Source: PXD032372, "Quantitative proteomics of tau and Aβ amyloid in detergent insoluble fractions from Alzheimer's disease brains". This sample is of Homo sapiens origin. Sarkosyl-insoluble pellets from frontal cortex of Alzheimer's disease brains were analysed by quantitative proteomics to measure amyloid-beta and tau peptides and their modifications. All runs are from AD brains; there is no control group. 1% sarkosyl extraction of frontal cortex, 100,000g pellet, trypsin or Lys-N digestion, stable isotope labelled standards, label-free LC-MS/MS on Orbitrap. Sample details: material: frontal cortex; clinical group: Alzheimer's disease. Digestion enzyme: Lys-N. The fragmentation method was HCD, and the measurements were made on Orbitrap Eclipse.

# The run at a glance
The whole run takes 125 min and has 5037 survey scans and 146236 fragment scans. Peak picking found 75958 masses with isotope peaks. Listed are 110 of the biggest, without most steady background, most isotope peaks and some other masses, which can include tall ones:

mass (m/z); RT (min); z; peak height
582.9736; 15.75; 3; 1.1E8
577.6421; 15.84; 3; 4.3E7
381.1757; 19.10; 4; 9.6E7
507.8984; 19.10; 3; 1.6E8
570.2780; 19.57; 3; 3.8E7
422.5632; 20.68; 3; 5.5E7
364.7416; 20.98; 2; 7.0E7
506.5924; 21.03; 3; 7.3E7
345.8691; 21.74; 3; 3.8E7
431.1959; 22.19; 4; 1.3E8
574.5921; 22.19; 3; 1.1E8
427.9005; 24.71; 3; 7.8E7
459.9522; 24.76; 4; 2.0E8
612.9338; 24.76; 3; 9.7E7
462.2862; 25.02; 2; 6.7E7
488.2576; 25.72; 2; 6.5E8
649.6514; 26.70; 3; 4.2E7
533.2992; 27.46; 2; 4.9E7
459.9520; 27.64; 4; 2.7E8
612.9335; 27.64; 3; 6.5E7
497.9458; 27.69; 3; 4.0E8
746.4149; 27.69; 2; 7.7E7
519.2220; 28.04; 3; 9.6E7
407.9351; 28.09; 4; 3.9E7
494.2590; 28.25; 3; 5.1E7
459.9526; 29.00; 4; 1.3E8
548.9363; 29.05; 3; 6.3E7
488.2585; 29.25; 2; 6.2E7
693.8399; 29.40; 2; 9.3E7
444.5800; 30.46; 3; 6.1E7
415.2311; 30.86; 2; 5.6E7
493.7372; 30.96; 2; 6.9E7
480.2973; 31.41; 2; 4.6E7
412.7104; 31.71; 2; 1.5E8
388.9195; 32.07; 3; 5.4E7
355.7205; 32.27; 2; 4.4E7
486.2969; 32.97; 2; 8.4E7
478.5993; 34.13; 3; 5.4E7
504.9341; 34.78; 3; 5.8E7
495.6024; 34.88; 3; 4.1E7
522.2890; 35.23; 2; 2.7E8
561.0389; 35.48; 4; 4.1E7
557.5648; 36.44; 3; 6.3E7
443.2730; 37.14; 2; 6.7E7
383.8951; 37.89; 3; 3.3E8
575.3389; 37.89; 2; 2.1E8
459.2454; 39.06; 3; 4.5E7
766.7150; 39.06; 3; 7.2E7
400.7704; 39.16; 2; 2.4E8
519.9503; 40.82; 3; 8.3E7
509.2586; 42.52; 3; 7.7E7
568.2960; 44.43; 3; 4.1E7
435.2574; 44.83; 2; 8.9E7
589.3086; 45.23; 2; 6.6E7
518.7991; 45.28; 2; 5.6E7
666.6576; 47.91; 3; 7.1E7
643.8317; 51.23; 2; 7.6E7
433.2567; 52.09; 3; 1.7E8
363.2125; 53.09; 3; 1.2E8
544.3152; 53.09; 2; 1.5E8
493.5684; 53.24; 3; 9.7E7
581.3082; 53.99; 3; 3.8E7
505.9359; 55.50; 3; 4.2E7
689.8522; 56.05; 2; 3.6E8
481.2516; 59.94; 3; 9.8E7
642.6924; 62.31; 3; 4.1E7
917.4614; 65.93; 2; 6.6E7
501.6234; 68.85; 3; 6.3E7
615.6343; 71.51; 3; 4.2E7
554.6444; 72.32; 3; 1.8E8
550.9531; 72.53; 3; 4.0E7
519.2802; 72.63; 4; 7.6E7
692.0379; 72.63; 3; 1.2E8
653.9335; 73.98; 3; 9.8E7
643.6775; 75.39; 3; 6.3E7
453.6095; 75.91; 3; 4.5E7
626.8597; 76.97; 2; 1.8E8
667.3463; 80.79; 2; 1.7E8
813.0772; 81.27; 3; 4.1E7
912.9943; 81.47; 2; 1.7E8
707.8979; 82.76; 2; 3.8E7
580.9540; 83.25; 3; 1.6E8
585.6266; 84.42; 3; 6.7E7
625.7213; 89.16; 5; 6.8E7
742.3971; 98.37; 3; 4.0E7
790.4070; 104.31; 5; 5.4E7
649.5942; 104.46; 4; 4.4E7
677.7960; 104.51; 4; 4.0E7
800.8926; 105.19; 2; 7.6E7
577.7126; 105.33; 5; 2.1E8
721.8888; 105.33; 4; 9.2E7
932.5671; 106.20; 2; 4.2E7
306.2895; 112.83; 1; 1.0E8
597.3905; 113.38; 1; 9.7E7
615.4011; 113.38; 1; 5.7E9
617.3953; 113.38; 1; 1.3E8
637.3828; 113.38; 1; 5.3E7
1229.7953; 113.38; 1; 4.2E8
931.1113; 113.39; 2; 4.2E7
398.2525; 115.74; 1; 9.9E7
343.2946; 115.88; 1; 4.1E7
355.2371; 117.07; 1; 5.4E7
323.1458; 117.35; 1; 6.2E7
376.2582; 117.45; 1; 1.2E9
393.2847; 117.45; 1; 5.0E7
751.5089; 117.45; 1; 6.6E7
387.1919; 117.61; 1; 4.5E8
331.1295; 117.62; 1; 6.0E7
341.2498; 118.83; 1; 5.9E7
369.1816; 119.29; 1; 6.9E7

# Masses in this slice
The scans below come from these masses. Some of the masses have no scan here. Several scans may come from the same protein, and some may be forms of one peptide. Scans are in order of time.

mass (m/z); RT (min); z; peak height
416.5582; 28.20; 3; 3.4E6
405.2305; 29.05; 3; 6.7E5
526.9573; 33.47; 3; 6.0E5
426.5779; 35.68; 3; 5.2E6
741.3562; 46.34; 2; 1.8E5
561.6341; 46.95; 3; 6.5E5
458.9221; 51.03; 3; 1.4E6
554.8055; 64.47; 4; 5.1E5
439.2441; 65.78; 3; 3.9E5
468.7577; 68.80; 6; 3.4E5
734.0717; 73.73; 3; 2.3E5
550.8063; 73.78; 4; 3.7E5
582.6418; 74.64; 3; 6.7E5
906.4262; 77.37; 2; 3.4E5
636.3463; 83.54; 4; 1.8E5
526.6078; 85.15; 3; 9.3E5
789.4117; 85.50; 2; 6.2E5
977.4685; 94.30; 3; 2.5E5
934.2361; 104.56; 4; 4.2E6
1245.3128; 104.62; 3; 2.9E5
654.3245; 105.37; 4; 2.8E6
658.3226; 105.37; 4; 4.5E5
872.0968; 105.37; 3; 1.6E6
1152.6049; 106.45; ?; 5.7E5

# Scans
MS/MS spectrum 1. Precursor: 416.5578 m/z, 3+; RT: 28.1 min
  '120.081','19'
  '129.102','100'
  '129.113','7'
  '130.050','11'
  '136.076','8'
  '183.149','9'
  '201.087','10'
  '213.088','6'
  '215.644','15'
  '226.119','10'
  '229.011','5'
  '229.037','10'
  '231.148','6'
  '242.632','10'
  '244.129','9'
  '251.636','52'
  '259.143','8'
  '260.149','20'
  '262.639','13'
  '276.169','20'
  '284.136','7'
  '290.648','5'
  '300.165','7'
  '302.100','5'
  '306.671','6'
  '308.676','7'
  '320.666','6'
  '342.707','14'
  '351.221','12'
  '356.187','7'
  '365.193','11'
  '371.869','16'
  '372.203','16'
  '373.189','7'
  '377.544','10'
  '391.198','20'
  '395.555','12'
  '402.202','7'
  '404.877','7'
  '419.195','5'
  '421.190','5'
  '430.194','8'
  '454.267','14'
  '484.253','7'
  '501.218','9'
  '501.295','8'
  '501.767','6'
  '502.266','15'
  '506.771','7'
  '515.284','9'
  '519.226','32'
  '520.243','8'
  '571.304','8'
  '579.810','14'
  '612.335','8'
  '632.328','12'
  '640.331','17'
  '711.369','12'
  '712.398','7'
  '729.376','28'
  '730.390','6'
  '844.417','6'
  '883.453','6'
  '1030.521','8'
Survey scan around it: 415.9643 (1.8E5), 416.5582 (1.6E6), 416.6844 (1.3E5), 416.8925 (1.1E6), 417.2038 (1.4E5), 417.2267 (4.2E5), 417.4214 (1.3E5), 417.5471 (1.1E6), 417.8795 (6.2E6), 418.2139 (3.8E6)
Interpretation: KFKDPLKDGEA
Confidence: 99%
Protein: V-type proton ATPase catalytic subunit A (ATP6V1A, P38606)
Fragment assignments:
120.081  Imm-F
201.087  y2-H2O
251.636  b4-NH3^2
259.143  b2-NH3
260.149  b4^2
276.169  b2
300.165  b5-NH3^2
302.100  int DGE
308.676  b5^2
356.187  y7-H2O^2
365.193  y7^2
391.198  int FKD
430.194  int KDGE
454.267  int KDPL
502.266  b4-NH3
506.771  b9-NH3^2
515.284  b9^2
571.304  b10-NH3^2
579.810  b10^2
632.328  y6
640.331  int PLKDGE
711.369  y7-H2O
712.398  b6-NH3
729.376  y7
844.417  y8

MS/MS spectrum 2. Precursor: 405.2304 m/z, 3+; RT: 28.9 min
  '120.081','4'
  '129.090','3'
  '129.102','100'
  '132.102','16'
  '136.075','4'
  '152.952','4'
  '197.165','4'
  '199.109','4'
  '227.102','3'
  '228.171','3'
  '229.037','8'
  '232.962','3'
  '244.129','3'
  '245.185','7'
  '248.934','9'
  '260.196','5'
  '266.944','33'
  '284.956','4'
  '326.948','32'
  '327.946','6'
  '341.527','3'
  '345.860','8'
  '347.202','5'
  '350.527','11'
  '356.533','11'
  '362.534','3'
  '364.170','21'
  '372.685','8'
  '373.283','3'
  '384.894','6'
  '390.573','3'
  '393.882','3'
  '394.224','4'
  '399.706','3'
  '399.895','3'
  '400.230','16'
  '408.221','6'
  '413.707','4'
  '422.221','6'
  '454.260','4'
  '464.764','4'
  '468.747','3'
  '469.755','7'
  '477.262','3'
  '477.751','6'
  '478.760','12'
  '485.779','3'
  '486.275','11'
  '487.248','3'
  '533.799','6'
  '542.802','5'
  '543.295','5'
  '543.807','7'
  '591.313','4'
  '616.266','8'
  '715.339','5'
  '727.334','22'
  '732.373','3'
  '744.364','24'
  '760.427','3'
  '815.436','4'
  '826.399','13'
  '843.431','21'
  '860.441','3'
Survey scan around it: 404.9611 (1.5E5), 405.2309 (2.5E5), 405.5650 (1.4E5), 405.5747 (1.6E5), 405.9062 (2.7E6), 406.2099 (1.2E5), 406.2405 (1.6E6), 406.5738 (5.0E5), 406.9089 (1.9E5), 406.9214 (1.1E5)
Interpretation: KDPLKDGEAKI
Confidence: 90%
Protein: V-type proton ATPase catalytic subunit A (ATP6V1A, P38606)
Fragment assignments:
132.102  y1
227.102  b2-NH3
244.129  b2
260.196  y2
362.534  y10^3
454.260  b4
468.747  b9-H2O^2
477.262  y9-NH3^2
477.751  b9^2
485.779  y9^2
543.295  y10^2
760.427  y7

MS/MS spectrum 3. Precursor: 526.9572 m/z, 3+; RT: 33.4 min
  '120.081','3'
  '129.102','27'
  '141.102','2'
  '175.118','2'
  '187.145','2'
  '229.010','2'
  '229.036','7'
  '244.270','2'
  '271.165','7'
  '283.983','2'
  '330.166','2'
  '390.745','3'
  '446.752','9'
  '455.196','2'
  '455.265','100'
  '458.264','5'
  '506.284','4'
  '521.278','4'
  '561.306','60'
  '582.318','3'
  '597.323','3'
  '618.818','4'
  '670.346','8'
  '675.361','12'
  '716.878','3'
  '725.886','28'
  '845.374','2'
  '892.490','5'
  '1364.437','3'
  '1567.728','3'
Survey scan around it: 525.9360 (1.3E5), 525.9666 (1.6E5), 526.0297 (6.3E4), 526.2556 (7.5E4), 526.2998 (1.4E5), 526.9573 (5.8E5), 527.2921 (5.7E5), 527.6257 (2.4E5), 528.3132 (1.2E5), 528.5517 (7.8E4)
Interpretation: KTLDPDPAIRRPAE
Confidence: 90%
Protein: Exportin-2 (CSE1L, P55060)
Fragment assignments:
330.166  int TLD
446.752  y8-NH3^2
455.265  y8^2
458.264  b4
521.278  parent-NH3^3
561.306  y10^2
618.818  y11^2
670.346  b6
675.361  y12^2
716.878  y13-H2O^2
725.886  y13^2
892.490  y8-NH3

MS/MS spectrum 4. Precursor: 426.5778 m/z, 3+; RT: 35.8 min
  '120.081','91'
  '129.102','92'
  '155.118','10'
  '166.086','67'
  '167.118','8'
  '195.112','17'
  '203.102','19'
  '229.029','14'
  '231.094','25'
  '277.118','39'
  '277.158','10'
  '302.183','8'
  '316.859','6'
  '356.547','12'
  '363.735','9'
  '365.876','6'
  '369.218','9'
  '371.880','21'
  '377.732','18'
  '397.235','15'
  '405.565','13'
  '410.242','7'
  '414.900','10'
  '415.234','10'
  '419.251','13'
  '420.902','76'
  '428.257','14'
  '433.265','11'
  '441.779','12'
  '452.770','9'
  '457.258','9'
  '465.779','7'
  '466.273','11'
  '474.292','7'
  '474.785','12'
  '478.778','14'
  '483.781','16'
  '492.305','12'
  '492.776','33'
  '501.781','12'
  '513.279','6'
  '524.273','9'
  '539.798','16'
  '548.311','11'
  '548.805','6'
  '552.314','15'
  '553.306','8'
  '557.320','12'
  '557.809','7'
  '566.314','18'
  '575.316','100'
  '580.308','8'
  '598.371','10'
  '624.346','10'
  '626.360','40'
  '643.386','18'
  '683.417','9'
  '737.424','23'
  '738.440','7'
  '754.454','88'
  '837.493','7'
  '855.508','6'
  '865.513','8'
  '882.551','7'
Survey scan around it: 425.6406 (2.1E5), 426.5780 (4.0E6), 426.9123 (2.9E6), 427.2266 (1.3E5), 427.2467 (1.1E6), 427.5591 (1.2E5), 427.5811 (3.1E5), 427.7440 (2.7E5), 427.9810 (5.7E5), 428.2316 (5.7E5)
Interpretation: KAVRDALKTEF
Confidence: 99%
Protein: ATP synthase F(1) complex subunit epsilon, mitochondrial (ATP5F1E, P56381)
Fragment assignments:
120.081  Imm-F
166.086  y1
277.118  y2-H2O
277.158  b5-NH3^2
369.218  b7-NH3^2
377.732  b7^2
420.902  parent-NH3^3
433.265  b8-NH3^2
441.779  b8^2
492.305  b9^2
524.273  y4
539.798  y9^2
548.311  b10-NH3^2
553.306  b5-NH3
566.314  y10-H2O^2
575.316  y10^2
624.346  b6-NH3
737.424  b7-NH3
754.454  b7
882.551  b8

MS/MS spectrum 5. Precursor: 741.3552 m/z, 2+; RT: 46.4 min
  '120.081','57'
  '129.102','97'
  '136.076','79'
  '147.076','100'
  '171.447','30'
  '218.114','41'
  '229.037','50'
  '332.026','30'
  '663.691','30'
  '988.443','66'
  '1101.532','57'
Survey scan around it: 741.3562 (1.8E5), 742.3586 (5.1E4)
Interpretation: KSQIC[+57.0215]DNAALYAQ
Confidence: 90%
Protein: Exportin-2 (CSE1L, P55060)
Fragment assignments:
136.076  Imm-Y
147.076  y1
218.114  y2
988.443  b9
1101.532  b10

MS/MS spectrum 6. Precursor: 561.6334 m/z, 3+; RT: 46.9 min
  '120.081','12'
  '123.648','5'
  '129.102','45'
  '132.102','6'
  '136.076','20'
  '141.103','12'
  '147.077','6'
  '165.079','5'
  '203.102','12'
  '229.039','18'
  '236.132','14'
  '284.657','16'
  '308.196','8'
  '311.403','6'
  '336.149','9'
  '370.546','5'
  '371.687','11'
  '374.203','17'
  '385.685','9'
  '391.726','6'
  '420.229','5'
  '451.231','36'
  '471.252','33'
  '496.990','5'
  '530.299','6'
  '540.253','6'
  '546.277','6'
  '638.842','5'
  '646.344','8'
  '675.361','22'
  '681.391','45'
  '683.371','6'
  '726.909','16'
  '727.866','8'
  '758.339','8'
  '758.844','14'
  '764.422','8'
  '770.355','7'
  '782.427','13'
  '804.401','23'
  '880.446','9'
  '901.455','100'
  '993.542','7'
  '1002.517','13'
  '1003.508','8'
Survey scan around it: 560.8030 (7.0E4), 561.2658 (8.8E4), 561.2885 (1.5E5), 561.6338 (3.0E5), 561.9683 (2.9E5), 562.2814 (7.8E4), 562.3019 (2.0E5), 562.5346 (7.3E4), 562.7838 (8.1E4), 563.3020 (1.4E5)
Interpretation: KSSAPPITPEC[+57.0215]RQVL
Confidence: 99%
Protein: Secretogranin-1 (CHGB, P05060)
Fragment assignments:
132.102  y1
236.132  b5^2
284.657  b6^2
308.196  int PPI
374.203  b4
391.726  b8^2
451.231  y7^2
471.252  b5
646.344  y11-H2O^2
675.361  y5
681.391  b7
764.422  b8-H2O
770.355  int PEC[+57.0215]RQV
804.401  y6
901.455  y7

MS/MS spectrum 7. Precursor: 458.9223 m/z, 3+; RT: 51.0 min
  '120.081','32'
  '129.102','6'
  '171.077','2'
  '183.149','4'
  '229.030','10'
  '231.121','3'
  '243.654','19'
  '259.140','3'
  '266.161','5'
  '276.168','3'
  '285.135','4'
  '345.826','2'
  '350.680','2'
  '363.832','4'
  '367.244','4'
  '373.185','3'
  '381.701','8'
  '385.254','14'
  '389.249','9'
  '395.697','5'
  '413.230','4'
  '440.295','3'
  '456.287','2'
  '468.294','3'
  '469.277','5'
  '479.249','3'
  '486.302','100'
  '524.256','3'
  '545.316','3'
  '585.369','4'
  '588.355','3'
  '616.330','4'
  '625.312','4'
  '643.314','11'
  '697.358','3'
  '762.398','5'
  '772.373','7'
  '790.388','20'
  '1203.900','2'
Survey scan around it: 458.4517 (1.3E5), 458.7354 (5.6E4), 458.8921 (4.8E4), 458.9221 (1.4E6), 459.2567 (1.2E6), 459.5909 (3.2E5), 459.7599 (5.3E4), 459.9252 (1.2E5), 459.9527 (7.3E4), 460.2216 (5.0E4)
Interpretation: KHFTEFVPLRT
Confidence: 99%
Protein: V-type proton ATPase catalytic subunit A (ATP6V1A, P38606)
Fragment assignments:
120.081  Imm-F
243.654  y4^2
259.140  y2-NH3
266.161  b2
276.168  y2
285.135  int HF
367.244  int PLR
389.249  y3
395.697  b6^2
413.230  b3
468.294  y4-H2O
469.277  y4-NH3
486.302  y4
585.369  y5
625.312  b5-H2O
643.314  b5
772.373  b6-H2O
790.388  b6

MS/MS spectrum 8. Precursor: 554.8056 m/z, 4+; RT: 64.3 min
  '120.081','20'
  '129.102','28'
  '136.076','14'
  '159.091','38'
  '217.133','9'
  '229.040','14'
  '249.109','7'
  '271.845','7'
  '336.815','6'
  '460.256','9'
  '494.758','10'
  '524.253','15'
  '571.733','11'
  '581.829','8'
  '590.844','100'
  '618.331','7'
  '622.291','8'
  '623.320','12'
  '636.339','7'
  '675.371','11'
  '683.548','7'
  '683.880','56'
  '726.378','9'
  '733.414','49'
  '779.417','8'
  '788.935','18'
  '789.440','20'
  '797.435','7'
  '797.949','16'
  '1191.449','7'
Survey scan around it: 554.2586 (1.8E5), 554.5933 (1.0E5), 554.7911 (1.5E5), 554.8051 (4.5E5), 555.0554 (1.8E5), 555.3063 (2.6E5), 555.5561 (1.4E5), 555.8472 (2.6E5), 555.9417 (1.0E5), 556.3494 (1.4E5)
Interpretation: KFTM[+15.9949]VQVWPVRQVRPVTE
Confidence: 90%
Protein: V-type proton ATPase catalytic subunit A (ATP6V1A, P38606)
Fragment assignments:
120.081  Imm-F
159.091  Imm-W
249.109  y2
460.256  b4-CH4SO
524.253  b4
581.829  y10-H2O^2
590.844  y10^2
623.320  b5
675.371  y11-NH3^2
683.880  y11^2
733.414  y12^2
788.935  y13-NH3^2
789.440  y13-NH3^2+i
797.435  y13^2

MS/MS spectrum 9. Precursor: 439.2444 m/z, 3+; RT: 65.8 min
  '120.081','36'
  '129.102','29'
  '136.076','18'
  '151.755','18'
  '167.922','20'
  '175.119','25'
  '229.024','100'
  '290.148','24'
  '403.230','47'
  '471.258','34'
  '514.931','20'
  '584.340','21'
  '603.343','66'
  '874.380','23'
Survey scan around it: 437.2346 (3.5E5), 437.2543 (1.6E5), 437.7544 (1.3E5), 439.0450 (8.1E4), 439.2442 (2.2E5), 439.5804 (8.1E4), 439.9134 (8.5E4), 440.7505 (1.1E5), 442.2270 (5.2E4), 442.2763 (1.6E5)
Interpretation: KVAGDIESLLDR
Confidence: 99%
Protein: Voltage-dependent calcium channel subunit alpha-2/delta-2 (CACNA2D2, Q9NY47)
Fragment assignments:
175.119  y1
290.148  y2
403.230  y3
471.258  b5
584.340  b6
603.343  y5

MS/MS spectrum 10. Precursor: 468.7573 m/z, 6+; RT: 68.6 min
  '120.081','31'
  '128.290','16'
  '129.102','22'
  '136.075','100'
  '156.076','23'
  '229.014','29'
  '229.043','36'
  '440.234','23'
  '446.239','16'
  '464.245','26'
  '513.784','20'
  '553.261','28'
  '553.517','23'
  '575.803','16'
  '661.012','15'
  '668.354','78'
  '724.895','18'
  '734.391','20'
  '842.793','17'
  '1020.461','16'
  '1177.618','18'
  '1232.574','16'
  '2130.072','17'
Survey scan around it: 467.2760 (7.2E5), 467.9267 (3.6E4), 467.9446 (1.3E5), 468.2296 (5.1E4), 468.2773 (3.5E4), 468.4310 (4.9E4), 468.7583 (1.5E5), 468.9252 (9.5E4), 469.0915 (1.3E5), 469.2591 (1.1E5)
Interpretation: KNLRVGSHITGGDIYGIVSENSLIKH
Confidence: 60%
Protein: V-type proton ATPase catalytic subunit A (ATP6V1A, P38606), if the peptide is right
Fragment assignments:
136.075  Imm-Y
156.076  y1
464.245  y8^2
513.784  y9^2
668.354  b13^2
724.895  b14^2

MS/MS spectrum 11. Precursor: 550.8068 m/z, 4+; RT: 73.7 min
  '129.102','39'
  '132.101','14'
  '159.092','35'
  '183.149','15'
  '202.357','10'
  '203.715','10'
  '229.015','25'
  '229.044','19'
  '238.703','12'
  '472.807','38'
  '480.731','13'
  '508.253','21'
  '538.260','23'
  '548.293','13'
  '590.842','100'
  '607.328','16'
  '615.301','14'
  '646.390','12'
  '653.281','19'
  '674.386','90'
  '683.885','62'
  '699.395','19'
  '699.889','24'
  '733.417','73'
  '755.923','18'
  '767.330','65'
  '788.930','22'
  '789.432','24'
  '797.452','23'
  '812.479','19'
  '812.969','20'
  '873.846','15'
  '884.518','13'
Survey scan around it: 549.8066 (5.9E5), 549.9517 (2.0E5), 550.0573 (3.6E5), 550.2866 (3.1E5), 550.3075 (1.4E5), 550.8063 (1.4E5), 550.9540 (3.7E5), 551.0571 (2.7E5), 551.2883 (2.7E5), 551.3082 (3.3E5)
Relative to scan 8, this peptide measures about 16.00 Da lighter. Shared peaks include scan 8's y10^2, y11^2, y12^2 and y13^2. Moved by the same mass: that scan's b4 to 508.253, b5 to 607.328.
Interpretation: KFTMVQVWPVRQVRPVTE
Confidence: 90%
Protein: V-type proton ATPase catalytic subunit A (ATP6V1A, P38606)
Fragment assignments:
159.092  Imm-W
508.253  b4
590.842  y10^2
607.328  b5
683.885  y11^2
733.417  y12^2
788.930  y13-NH3^2
789.432  y13-NH3^2+i
797.452  y13^2

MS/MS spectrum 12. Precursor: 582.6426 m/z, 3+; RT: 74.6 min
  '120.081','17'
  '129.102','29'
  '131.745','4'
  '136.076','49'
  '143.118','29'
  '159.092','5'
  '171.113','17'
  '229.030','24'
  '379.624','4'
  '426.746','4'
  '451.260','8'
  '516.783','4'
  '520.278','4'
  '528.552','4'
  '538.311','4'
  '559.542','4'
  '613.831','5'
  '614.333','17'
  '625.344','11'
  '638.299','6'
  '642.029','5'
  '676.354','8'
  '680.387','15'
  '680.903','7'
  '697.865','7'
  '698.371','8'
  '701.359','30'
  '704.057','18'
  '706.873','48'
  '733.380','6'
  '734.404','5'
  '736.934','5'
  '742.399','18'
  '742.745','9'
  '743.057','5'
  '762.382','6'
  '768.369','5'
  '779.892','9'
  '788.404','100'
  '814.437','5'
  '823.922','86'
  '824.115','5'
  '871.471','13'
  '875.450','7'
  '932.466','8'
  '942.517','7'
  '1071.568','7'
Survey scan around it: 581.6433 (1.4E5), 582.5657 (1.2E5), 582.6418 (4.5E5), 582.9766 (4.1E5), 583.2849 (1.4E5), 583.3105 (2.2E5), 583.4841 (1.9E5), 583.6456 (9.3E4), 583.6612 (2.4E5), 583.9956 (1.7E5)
Interpretation: VAYWRQAGLSYIRY
Confidence: 99%
Protein: ATP synthase F(1) complex subunit epsilon, mitochondrial (ATP5F1E, P56381) (or a close relative)
Fragment assignments:
136.076  Imm-Y
143.118  a2
159.092  Imm-W
171.113  b2
451.260  y3
613.831  y10^2
614.333  y4
676.354  b5
697.865  y11-H2O^2
698.371  y11-NH3^2
701.359  y5
706.873  y11^2
779.892  y12-NH3^2
788.404  y12^2
814.437  y6
823.922  y13^2
871.471  y7
875.450  b7
932.466  b8
942.517  y8

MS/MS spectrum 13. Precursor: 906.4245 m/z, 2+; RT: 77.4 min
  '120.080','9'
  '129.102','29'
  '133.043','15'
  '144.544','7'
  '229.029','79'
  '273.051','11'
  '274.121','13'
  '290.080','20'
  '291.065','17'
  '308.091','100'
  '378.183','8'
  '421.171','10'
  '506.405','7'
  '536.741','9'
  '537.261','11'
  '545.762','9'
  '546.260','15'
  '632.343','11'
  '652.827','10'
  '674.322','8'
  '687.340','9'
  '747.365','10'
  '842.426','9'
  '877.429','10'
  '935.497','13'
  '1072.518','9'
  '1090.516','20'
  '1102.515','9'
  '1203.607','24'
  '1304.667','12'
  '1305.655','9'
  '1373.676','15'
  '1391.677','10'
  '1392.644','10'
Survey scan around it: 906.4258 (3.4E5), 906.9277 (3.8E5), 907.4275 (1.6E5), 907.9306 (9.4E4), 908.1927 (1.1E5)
Interpretation: KNLFEDQNTLTSIC[+57.0215]E
Confidence: 99%
Protein: Exportin-2 (CSE1L, P55060)
Fragment assignments:
120.080  Imm-F
133.043  Imm-C(cam)
274.121  int IC[+57.0215]
290.080  y2-H2O
308.091  y2
421.171  y3
545.762  b9^2
632.343  b5
652.827  b11^2
687.340  b12-H2O^2
747.365  b6
1072.518  b9-H2O
1090.516  b9
1203.607  b10
1373.676  b12-H2O
1391.677  b12

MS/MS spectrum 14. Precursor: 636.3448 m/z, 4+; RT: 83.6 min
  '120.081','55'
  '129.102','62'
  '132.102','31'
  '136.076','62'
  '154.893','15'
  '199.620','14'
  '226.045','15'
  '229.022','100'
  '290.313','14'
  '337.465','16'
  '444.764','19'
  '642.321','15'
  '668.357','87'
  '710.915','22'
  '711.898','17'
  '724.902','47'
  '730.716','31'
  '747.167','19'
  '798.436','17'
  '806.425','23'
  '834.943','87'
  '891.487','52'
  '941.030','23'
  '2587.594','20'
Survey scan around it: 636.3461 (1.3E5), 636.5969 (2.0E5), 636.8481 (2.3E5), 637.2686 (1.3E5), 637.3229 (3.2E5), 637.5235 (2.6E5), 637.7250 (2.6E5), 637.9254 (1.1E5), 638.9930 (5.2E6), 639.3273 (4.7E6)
Interpretation: KNLRVGSHITGGDIYGIVSENSLI
Confidence: 90%
Protein: V-type proton ATPase catalytic subunit A (ATP6V1A, P38606)
Fragment assignments:
132.102  y1
136.076  Imm-Y
668.357  b13^2
724.902  b14^2
806.425  b15^2
834.943  b16^2
891.487  b17^2
941.030  b18^2

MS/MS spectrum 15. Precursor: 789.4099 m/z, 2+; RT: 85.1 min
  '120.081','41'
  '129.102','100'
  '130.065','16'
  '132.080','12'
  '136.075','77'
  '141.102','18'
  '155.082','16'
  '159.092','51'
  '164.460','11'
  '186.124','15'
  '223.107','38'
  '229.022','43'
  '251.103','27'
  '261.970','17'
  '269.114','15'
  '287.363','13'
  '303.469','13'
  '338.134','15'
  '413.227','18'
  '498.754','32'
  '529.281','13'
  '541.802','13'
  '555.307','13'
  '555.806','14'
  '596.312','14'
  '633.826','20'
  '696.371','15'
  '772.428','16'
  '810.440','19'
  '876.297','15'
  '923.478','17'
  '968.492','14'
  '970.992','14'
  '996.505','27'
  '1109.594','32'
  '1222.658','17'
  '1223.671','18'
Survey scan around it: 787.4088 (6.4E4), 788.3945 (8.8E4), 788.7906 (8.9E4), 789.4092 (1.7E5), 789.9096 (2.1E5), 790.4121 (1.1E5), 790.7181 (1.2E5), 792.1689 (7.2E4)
Interpretation: KHFPSVNWLISYS
Confidence: 99%
Protein: V-type proton ATPase catalytic subunit A (ATP6V1A, P38606)
Fragment assignments:
120.081  Imm-F
136.075  Imm-Y
159.092  Imm-W
251.103  y2-H2O
269.114  y2
338.134  y3-H2O
413.227  b3
498.754  b8^2
555.307  b9^2
555.806  b9^2+i
696.371  b6
810.440  b7
996.505  b8
1109.594  b9
1222.658  b10
1223.671  b10+i

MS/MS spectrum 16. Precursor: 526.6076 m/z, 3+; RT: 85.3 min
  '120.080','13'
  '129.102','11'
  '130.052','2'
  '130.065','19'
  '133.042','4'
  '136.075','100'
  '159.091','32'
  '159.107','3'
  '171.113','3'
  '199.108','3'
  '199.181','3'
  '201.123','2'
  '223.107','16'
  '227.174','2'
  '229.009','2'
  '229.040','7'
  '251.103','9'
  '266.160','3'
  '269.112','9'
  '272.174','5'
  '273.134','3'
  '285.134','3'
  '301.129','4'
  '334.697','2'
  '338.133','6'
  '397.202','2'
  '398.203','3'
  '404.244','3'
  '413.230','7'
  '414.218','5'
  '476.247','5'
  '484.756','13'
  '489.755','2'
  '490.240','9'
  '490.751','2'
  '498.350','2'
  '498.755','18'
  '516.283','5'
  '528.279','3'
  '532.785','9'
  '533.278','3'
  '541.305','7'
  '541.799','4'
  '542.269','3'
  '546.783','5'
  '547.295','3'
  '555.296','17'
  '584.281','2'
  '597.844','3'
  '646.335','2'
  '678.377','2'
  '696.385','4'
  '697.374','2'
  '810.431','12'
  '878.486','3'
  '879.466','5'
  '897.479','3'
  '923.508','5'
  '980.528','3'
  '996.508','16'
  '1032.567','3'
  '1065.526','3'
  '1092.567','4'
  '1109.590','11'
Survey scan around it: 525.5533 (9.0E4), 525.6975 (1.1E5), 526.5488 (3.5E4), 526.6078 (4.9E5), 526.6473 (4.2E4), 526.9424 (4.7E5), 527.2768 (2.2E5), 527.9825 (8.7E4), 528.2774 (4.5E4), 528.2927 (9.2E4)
Same neutral mass as scan 15, at another charge and at about the same time. Shared peaks include that scan's b3, b6, b7, b8, b8^2, b9, b9^2 and y2.
Interpretation: KHFPSVNWLISYS
Confidence: 99%
Protein: V-type proton ATPase catalytic subunit A (ATP6V1A, P38606)
Fragment assignments:
120.080  Imm-F
136.075  Imm-Y
159.091  Imm-W
199.181  int LI-CO
201.123  int IS
227.174  int LI
251.103  y2-H2O
266.160  b2
269.112  y2
273.134  int NW-CO
285.134  int HF
301.129  int NW
338.133  y3-H2O
397.202  b7-NH3^2
398.203  int PSVN
413.230  b3
489.755  b8-H2O^2
490.240  b8-NH3^2
498.755  b8^2
546.783  b9-NH3^2
555.296  b9^2
584.281  int PSVNW
678.377  b6-H2O
696.385  b6
810.431  b7
996.508  b8
1092.567  b9-NH3
1109.590  b9

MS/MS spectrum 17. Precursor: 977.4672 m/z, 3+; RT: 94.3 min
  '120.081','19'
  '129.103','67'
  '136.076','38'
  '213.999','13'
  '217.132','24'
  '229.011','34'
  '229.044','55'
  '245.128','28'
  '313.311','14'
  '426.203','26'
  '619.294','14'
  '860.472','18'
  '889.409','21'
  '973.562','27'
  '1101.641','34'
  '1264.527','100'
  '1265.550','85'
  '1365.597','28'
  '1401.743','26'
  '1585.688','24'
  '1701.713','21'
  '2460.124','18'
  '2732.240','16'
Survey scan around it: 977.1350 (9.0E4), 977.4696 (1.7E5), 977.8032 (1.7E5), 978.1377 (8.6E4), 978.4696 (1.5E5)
Interpretation: KLIKDDFLQQN[+0.9840]GYTPYDRFC[+57.0215]PFY isolated at M+1
Confidence: 85%
Protein: V-type proton ATPase catalytic subunit A (ATP6V1A, P38606)
Fragment assignments:
120.081  Imm-F
136.076  Imm-Y
217.132  int PF-CO
245.128  int PF
426.203  y3
860.472  b7
889.409  y6
973.562  b8
1101.641  b9
1264.527  y9
1365.597  y10
1401.743  b12
1585.688  y12

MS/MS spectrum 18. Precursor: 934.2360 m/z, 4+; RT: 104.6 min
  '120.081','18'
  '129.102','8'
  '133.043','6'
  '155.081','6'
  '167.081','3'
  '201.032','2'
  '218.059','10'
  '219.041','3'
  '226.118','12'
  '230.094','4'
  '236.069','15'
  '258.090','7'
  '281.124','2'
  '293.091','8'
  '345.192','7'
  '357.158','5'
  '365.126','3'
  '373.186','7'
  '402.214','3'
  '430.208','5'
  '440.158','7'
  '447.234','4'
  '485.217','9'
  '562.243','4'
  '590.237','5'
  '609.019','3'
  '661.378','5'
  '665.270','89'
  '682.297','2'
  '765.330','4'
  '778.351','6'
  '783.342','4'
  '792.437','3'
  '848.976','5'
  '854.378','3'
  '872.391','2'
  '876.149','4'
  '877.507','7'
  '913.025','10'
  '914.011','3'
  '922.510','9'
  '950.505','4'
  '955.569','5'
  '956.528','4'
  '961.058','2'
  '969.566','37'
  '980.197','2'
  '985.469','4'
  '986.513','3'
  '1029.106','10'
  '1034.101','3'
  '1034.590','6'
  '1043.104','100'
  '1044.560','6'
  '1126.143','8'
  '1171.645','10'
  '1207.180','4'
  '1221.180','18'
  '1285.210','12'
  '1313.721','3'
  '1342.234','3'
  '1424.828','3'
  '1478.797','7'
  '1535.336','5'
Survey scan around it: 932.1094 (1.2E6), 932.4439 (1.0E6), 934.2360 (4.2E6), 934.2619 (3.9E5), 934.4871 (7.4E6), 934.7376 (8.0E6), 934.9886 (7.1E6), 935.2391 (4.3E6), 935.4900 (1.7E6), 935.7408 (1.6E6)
Interpretation: KLPANHPLLTGQRVLDALFPC[+57.0215]VQGGTTAIPGAFGC[+57.0215]G
Confidence: 90%
Protein: V-type proton ATPase catalytic subunit A (ATP6V1A, P38606)
Fragment assignments:
120.081  Imm-F
133.043  Imm-C(cam)
155.081  int PG
218.059  y2-H2O
226.118  int PGA
230.094  int PC[+57.0215]-CO
236.069  y2
258.090  int PC[+57.0215]
293.091  y3
357.158  int PC[+57.0215]V
365.126  int FGC[+57.0215]
373.186  int PGAF
430.208  int PGAFG
440.158  y4
485.217  int PC[+57.0215]VQ
590.237  int PGAFGC[+57.0215]
609.019  b17^3
661.378  b6
665.270  y7
778.351  y8
876.149  b24^3
877.507  b16^2
913.025  b17^2
961.058  b18-NH3^2
969.566  b18^2
1034.101  b19-H2O^2
1034.590  b19-NH3^2
1043.104  b19^2
1171.645  b21^2
1221.180  b22^2
1285.210  b23^2
1313.721  b24^2
1342.234  b25^2
1478.797  b28^2
1535.336  b29^2

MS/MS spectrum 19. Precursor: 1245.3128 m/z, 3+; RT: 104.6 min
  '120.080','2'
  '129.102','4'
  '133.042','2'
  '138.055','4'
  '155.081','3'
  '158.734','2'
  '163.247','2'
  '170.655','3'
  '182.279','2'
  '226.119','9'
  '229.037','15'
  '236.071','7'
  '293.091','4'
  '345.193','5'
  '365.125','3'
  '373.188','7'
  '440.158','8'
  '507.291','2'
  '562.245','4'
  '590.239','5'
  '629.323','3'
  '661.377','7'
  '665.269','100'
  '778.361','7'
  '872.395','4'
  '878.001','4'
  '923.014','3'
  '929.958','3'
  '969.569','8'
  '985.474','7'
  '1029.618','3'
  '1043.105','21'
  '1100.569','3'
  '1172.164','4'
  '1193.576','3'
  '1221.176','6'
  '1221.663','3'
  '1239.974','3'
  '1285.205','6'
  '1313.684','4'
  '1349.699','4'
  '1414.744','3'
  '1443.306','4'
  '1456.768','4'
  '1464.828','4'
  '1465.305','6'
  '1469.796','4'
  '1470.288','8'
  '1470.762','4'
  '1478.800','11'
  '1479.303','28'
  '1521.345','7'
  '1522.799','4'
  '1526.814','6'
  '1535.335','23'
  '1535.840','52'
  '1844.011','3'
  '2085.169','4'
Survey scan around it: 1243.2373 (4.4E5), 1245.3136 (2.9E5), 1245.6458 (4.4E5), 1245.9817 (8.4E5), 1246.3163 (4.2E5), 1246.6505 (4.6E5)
The same neutral mass as scan 18, at another charge and at about the same time. Shared peaks include that scan's b23^2, b28^2, b29^2, y2, y3, y4, y7 and y8.
Interpretation: KLPANHPLLTGQRVLDALFPC[+57.0215]VQGGTTAIPGAFGC[+57.0215]G
Confidence: 90%
Protein: V-type proton ATPase catalytic subunit A (ATP6V1A, P38606)
Fragment assignments:
120.080  Imm-F
133.042  Imm-C(cam)
155.081  int PG
226.119  int PGA
236.071  y2
293.091  y3
365.125  int FGC[+57.0215]
373.188  int PGAF
440.158  y4
507.291  b5-NH3
590.239  int PGAFGC[+57.0215]
661.377  b6
665.269  y7
778.361  y8
969.569  b18^2
1043.105  b19^2
1221.176  b22^2
1285.205  b23^2
1469.796  b28-H2O^2
1470.288  b28-NH3^2
1478.800  b28^2
1479.303  b28^2+i
1526.814  b29-NH3^2
1535.335  b29^2
1535.840  b29^2+i
2085.169  b19

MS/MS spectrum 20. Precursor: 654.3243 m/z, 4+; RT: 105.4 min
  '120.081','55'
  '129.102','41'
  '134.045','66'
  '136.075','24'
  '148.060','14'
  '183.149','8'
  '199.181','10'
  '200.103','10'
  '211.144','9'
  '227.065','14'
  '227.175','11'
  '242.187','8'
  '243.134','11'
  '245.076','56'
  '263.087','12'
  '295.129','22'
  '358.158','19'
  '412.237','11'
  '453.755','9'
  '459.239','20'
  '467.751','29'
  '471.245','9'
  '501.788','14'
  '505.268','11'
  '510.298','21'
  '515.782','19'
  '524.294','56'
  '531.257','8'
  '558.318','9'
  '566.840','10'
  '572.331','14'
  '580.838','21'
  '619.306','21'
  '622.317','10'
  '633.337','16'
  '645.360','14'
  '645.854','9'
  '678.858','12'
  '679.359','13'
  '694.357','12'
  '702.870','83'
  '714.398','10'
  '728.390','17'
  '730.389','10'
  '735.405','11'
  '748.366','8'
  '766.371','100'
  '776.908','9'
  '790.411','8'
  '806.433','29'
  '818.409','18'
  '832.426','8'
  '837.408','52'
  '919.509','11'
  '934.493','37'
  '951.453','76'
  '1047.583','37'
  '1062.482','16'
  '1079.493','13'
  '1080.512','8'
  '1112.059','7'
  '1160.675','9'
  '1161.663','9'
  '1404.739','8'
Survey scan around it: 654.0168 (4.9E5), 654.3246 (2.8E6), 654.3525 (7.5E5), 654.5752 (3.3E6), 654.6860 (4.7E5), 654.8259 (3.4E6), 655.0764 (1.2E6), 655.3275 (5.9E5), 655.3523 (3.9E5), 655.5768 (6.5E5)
Interpretation: KIKSDYAQLLEDMQNAFRSLED
Confidence: 99%
Protein: V-type proton ATPase catalytic subunit A (ATP6V1A, P38606)
Fragment assignments:
120.081  Imm-F
134.045  y1
136.075  Imm-Y
199.181  int LL-CO
200.103  int AQ
227.175  int LL
242.187  b2
243.134  int LE
245.076  y2-H2O
263.087  y2
358.158  y3-H2O
459.239  b8-NH3^2
467.751  b8^2
471.245  int LLED
515.782  b9-NH3^2
524.294  b9^2
531.257  y9-H2O^2
572.331  b5
580.838  b10^2
619.306  y5
645.360  b11^2
694.357  b12-NH3^2
702.870  b12^2
735.405  b6
748.366  y6-H2O
766.371  y6
806.433  b7
832.426  b14^2
837.408  y7
934.493  b8
951.453  y8
1047.583  b9
1062.482  y9-NH3
1079.493  y9
1160.675  b10
1404.739  b12

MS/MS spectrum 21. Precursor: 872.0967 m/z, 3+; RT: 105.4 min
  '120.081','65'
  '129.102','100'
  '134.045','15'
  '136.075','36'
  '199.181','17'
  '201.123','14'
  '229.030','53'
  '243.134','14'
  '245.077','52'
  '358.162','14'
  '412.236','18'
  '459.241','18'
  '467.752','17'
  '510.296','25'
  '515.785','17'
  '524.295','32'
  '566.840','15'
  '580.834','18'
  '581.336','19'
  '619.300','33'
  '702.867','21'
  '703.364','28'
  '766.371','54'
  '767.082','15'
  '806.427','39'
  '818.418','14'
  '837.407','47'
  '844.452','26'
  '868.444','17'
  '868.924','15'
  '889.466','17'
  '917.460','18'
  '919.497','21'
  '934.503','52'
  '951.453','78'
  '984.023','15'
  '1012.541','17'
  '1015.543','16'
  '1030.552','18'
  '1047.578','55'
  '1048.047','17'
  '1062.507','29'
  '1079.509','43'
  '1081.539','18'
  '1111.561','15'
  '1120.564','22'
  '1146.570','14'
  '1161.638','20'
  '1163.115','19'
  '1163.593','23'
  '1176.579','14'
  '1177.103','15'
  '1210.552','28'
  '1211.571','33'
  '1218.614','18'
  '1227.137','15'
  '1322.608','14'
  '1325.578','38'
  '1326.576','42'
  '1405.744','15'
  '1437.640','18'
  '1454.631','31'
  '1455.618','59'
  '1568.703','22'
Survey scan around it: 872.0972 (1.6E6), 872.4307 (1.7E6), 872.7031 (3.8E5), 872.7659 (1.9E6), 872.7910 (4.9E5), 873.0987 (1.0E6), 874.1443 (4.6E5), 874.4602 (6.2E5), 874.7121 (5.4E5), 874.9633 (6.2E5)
The same neutral mass as scan 20, in a different charge state and at about the same time. Shared peaks include scan 20's b10^2, b12^2, y1, y5, y6, y7, y8 and y9.
Interpretation: KIKSDYAQLLEDMQNAFRSLED
Confidence: 99%
Protein: V-type proton ATPase catalytic subunit A (ATP6V1A, P38606)
Fragment assignments:
120.081  Imm-F
134.045  y1
136.075  Imm-Y
201.123  int SL
243.134  int LE
245.077  y2-H2O
358.162  y3-H2O
459.241  b8-NH3^2
467.752  b8^2
515.785  b9-NH3^2
524.295  b9^2
580.834  b10^2
581.336  b10^2+i
619.300  y5
702.867  b12^2
703.364  b12^2+i
766.371  y6
806.427  b7
837.407  y7
917.460  b8-NH3
934.503  b8
951.453  y8
1030.552  b9-NH3
1047.578  b9
1079.509  y9
1111.561  b19-NH3^2
1210.552  y10
1325.578  y11
1326.576  y11+i
1454.631  y12

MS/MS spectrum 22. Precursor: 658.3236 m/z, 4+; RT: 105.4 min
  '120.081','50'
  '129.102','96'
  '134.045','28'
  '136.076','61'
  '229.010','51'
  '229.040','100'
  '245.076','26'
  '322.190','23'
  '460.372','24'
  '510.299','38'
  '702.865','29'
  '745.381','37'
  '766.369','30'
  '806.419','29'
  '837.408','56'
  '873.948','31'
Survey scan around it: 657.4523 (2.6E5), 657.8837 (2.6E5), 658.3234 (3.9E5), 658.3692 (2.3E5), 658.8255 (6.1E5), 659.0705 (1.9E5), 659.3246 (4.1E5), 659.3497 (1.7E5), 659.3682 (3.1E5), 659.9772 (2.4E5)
Against scan 21, this peptide measures about 16.00 Da heavier. Recurring here: that scan's b12^2, y1, y6 and y7.
Interpretation: KIKSDYAQLLEDM[+15.9949]QNAFRSLED
Confidence: 60%
Protein: V-type proton ATPase catalytic subunit A (ATP6V1A, P38606), if the peptide is right
Fragment assignments:
120.081  Imm-F
134.045  y1
136.076  Imm-Y
245.076  y2-H2O
702.865  b12^2
766.369  y6
837.408  y7

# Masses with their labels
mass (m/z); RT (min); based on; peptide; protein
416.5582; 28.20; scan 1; KFKDPLKDGEA; ATP6V1A
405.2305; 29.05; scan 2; KDPLKDGEAKI; ATP6V1A
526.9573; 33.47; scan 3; KTLDPDPAIRRPAE; CSE1L
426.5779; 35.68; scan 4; KAVRDALKTEF; ATP5F1E
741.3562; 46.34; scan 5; KSQIC[+57.0215]DNAALYAQ; CSE1L
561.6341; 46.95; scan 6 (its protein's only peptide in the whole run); KSSAPPITPEC[+57.0215]RQVL; CHGB (rests on one peptide)
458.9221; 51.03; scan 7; KHFTEFVPLRT; ATP6V1A
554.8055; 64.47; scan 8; KFTM[+15.9949]VQVWPVRQVRPVTE; ATP6V1A
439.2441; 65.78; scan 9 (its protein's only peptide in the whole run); KVAGDIESLLDR; CACNA2D2 (rests on one peptide)
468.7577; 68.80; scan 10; KNLRVGSHITGGDIYGIVSENSLIKH (uncertain); ATP6V1A, if the peptide is right
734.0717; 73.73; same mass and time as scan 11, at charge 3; KFTMVQVWPVRQVRPVTE; ATP6V1A
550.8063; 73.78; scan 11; KFTMVQVWPVRQVRPVTE; ATP6V1A
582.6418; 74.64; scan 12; VAYWRQAGLSYIRY; ATP5F1E (or a close relative)
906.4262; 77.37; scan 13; KNLFEDQNTLTSIC[+57.0215]E; CSE1L
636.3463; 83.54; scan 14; KNLRVGSHITGGDIYGIVSENSLI; ATP6V1A
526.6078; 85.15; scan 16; KHFPSVNWLISYS; ATP6V1A
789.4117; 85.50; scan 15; KHFPSVNWLISYS; ATP6V1A
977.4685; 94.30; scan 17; KLIKDDFLQQN[+0.9840]GYTPYDRFC[+57.0215]PFY isolated at M+1; ATP6V1A
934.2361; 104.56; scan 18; KLPANHPLLTGQRVLDALFPC[+57.0215]VQGGTTAIPGAFGC[+57.0215]G; ATP6V1A
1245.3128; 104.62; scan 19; KLPANHPLLTGQRVLDALFPC[+57.0215]VQGGTTAIPGAFGC[+57.0215]G; ATP6V1A
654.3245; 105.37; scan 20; KIKSDYAQLLEDMQNAFRSLED; ATP6V1A
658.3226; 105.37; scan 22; KIKSDYAQLLEDM[+15.9949]QNAFRSLED (uncertain); ATP6V1A, if the peptide is right
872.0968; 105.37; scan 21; KIKSDYAQLLEDMQNAFRSLED; ATP6V1A
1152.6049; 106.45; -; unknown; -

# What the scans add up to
- Scans 1, 2, 7, 8, 11, 14, 15, 16, 17, 18, 19, 20 and 21: 9 peptides of V-type proton ATPase catalytic subunit A (ATP6V1A, P38606). These scans cover residues 139-162, 202-255, 443-455, 467-477, 513-535 and 585-617 of its 617 residues. Scans 10 and 22 may belong here too.
- Scans 3, 5 and 13: 3 peptides of Exportin-2 (CSE1L, P55060). These scans cover residues 17-30, 268-280 and 331-345 of its 971 residues.
- Scans 4 and 12: 2 peptides of ATP synthase F(1) complex subunit epsilon, mitochondrial (ATP5F1E, P56381). These scans cover residues 2-15 and 21-31 of its 51 residues. 1 of the peptides could also come from a close relative.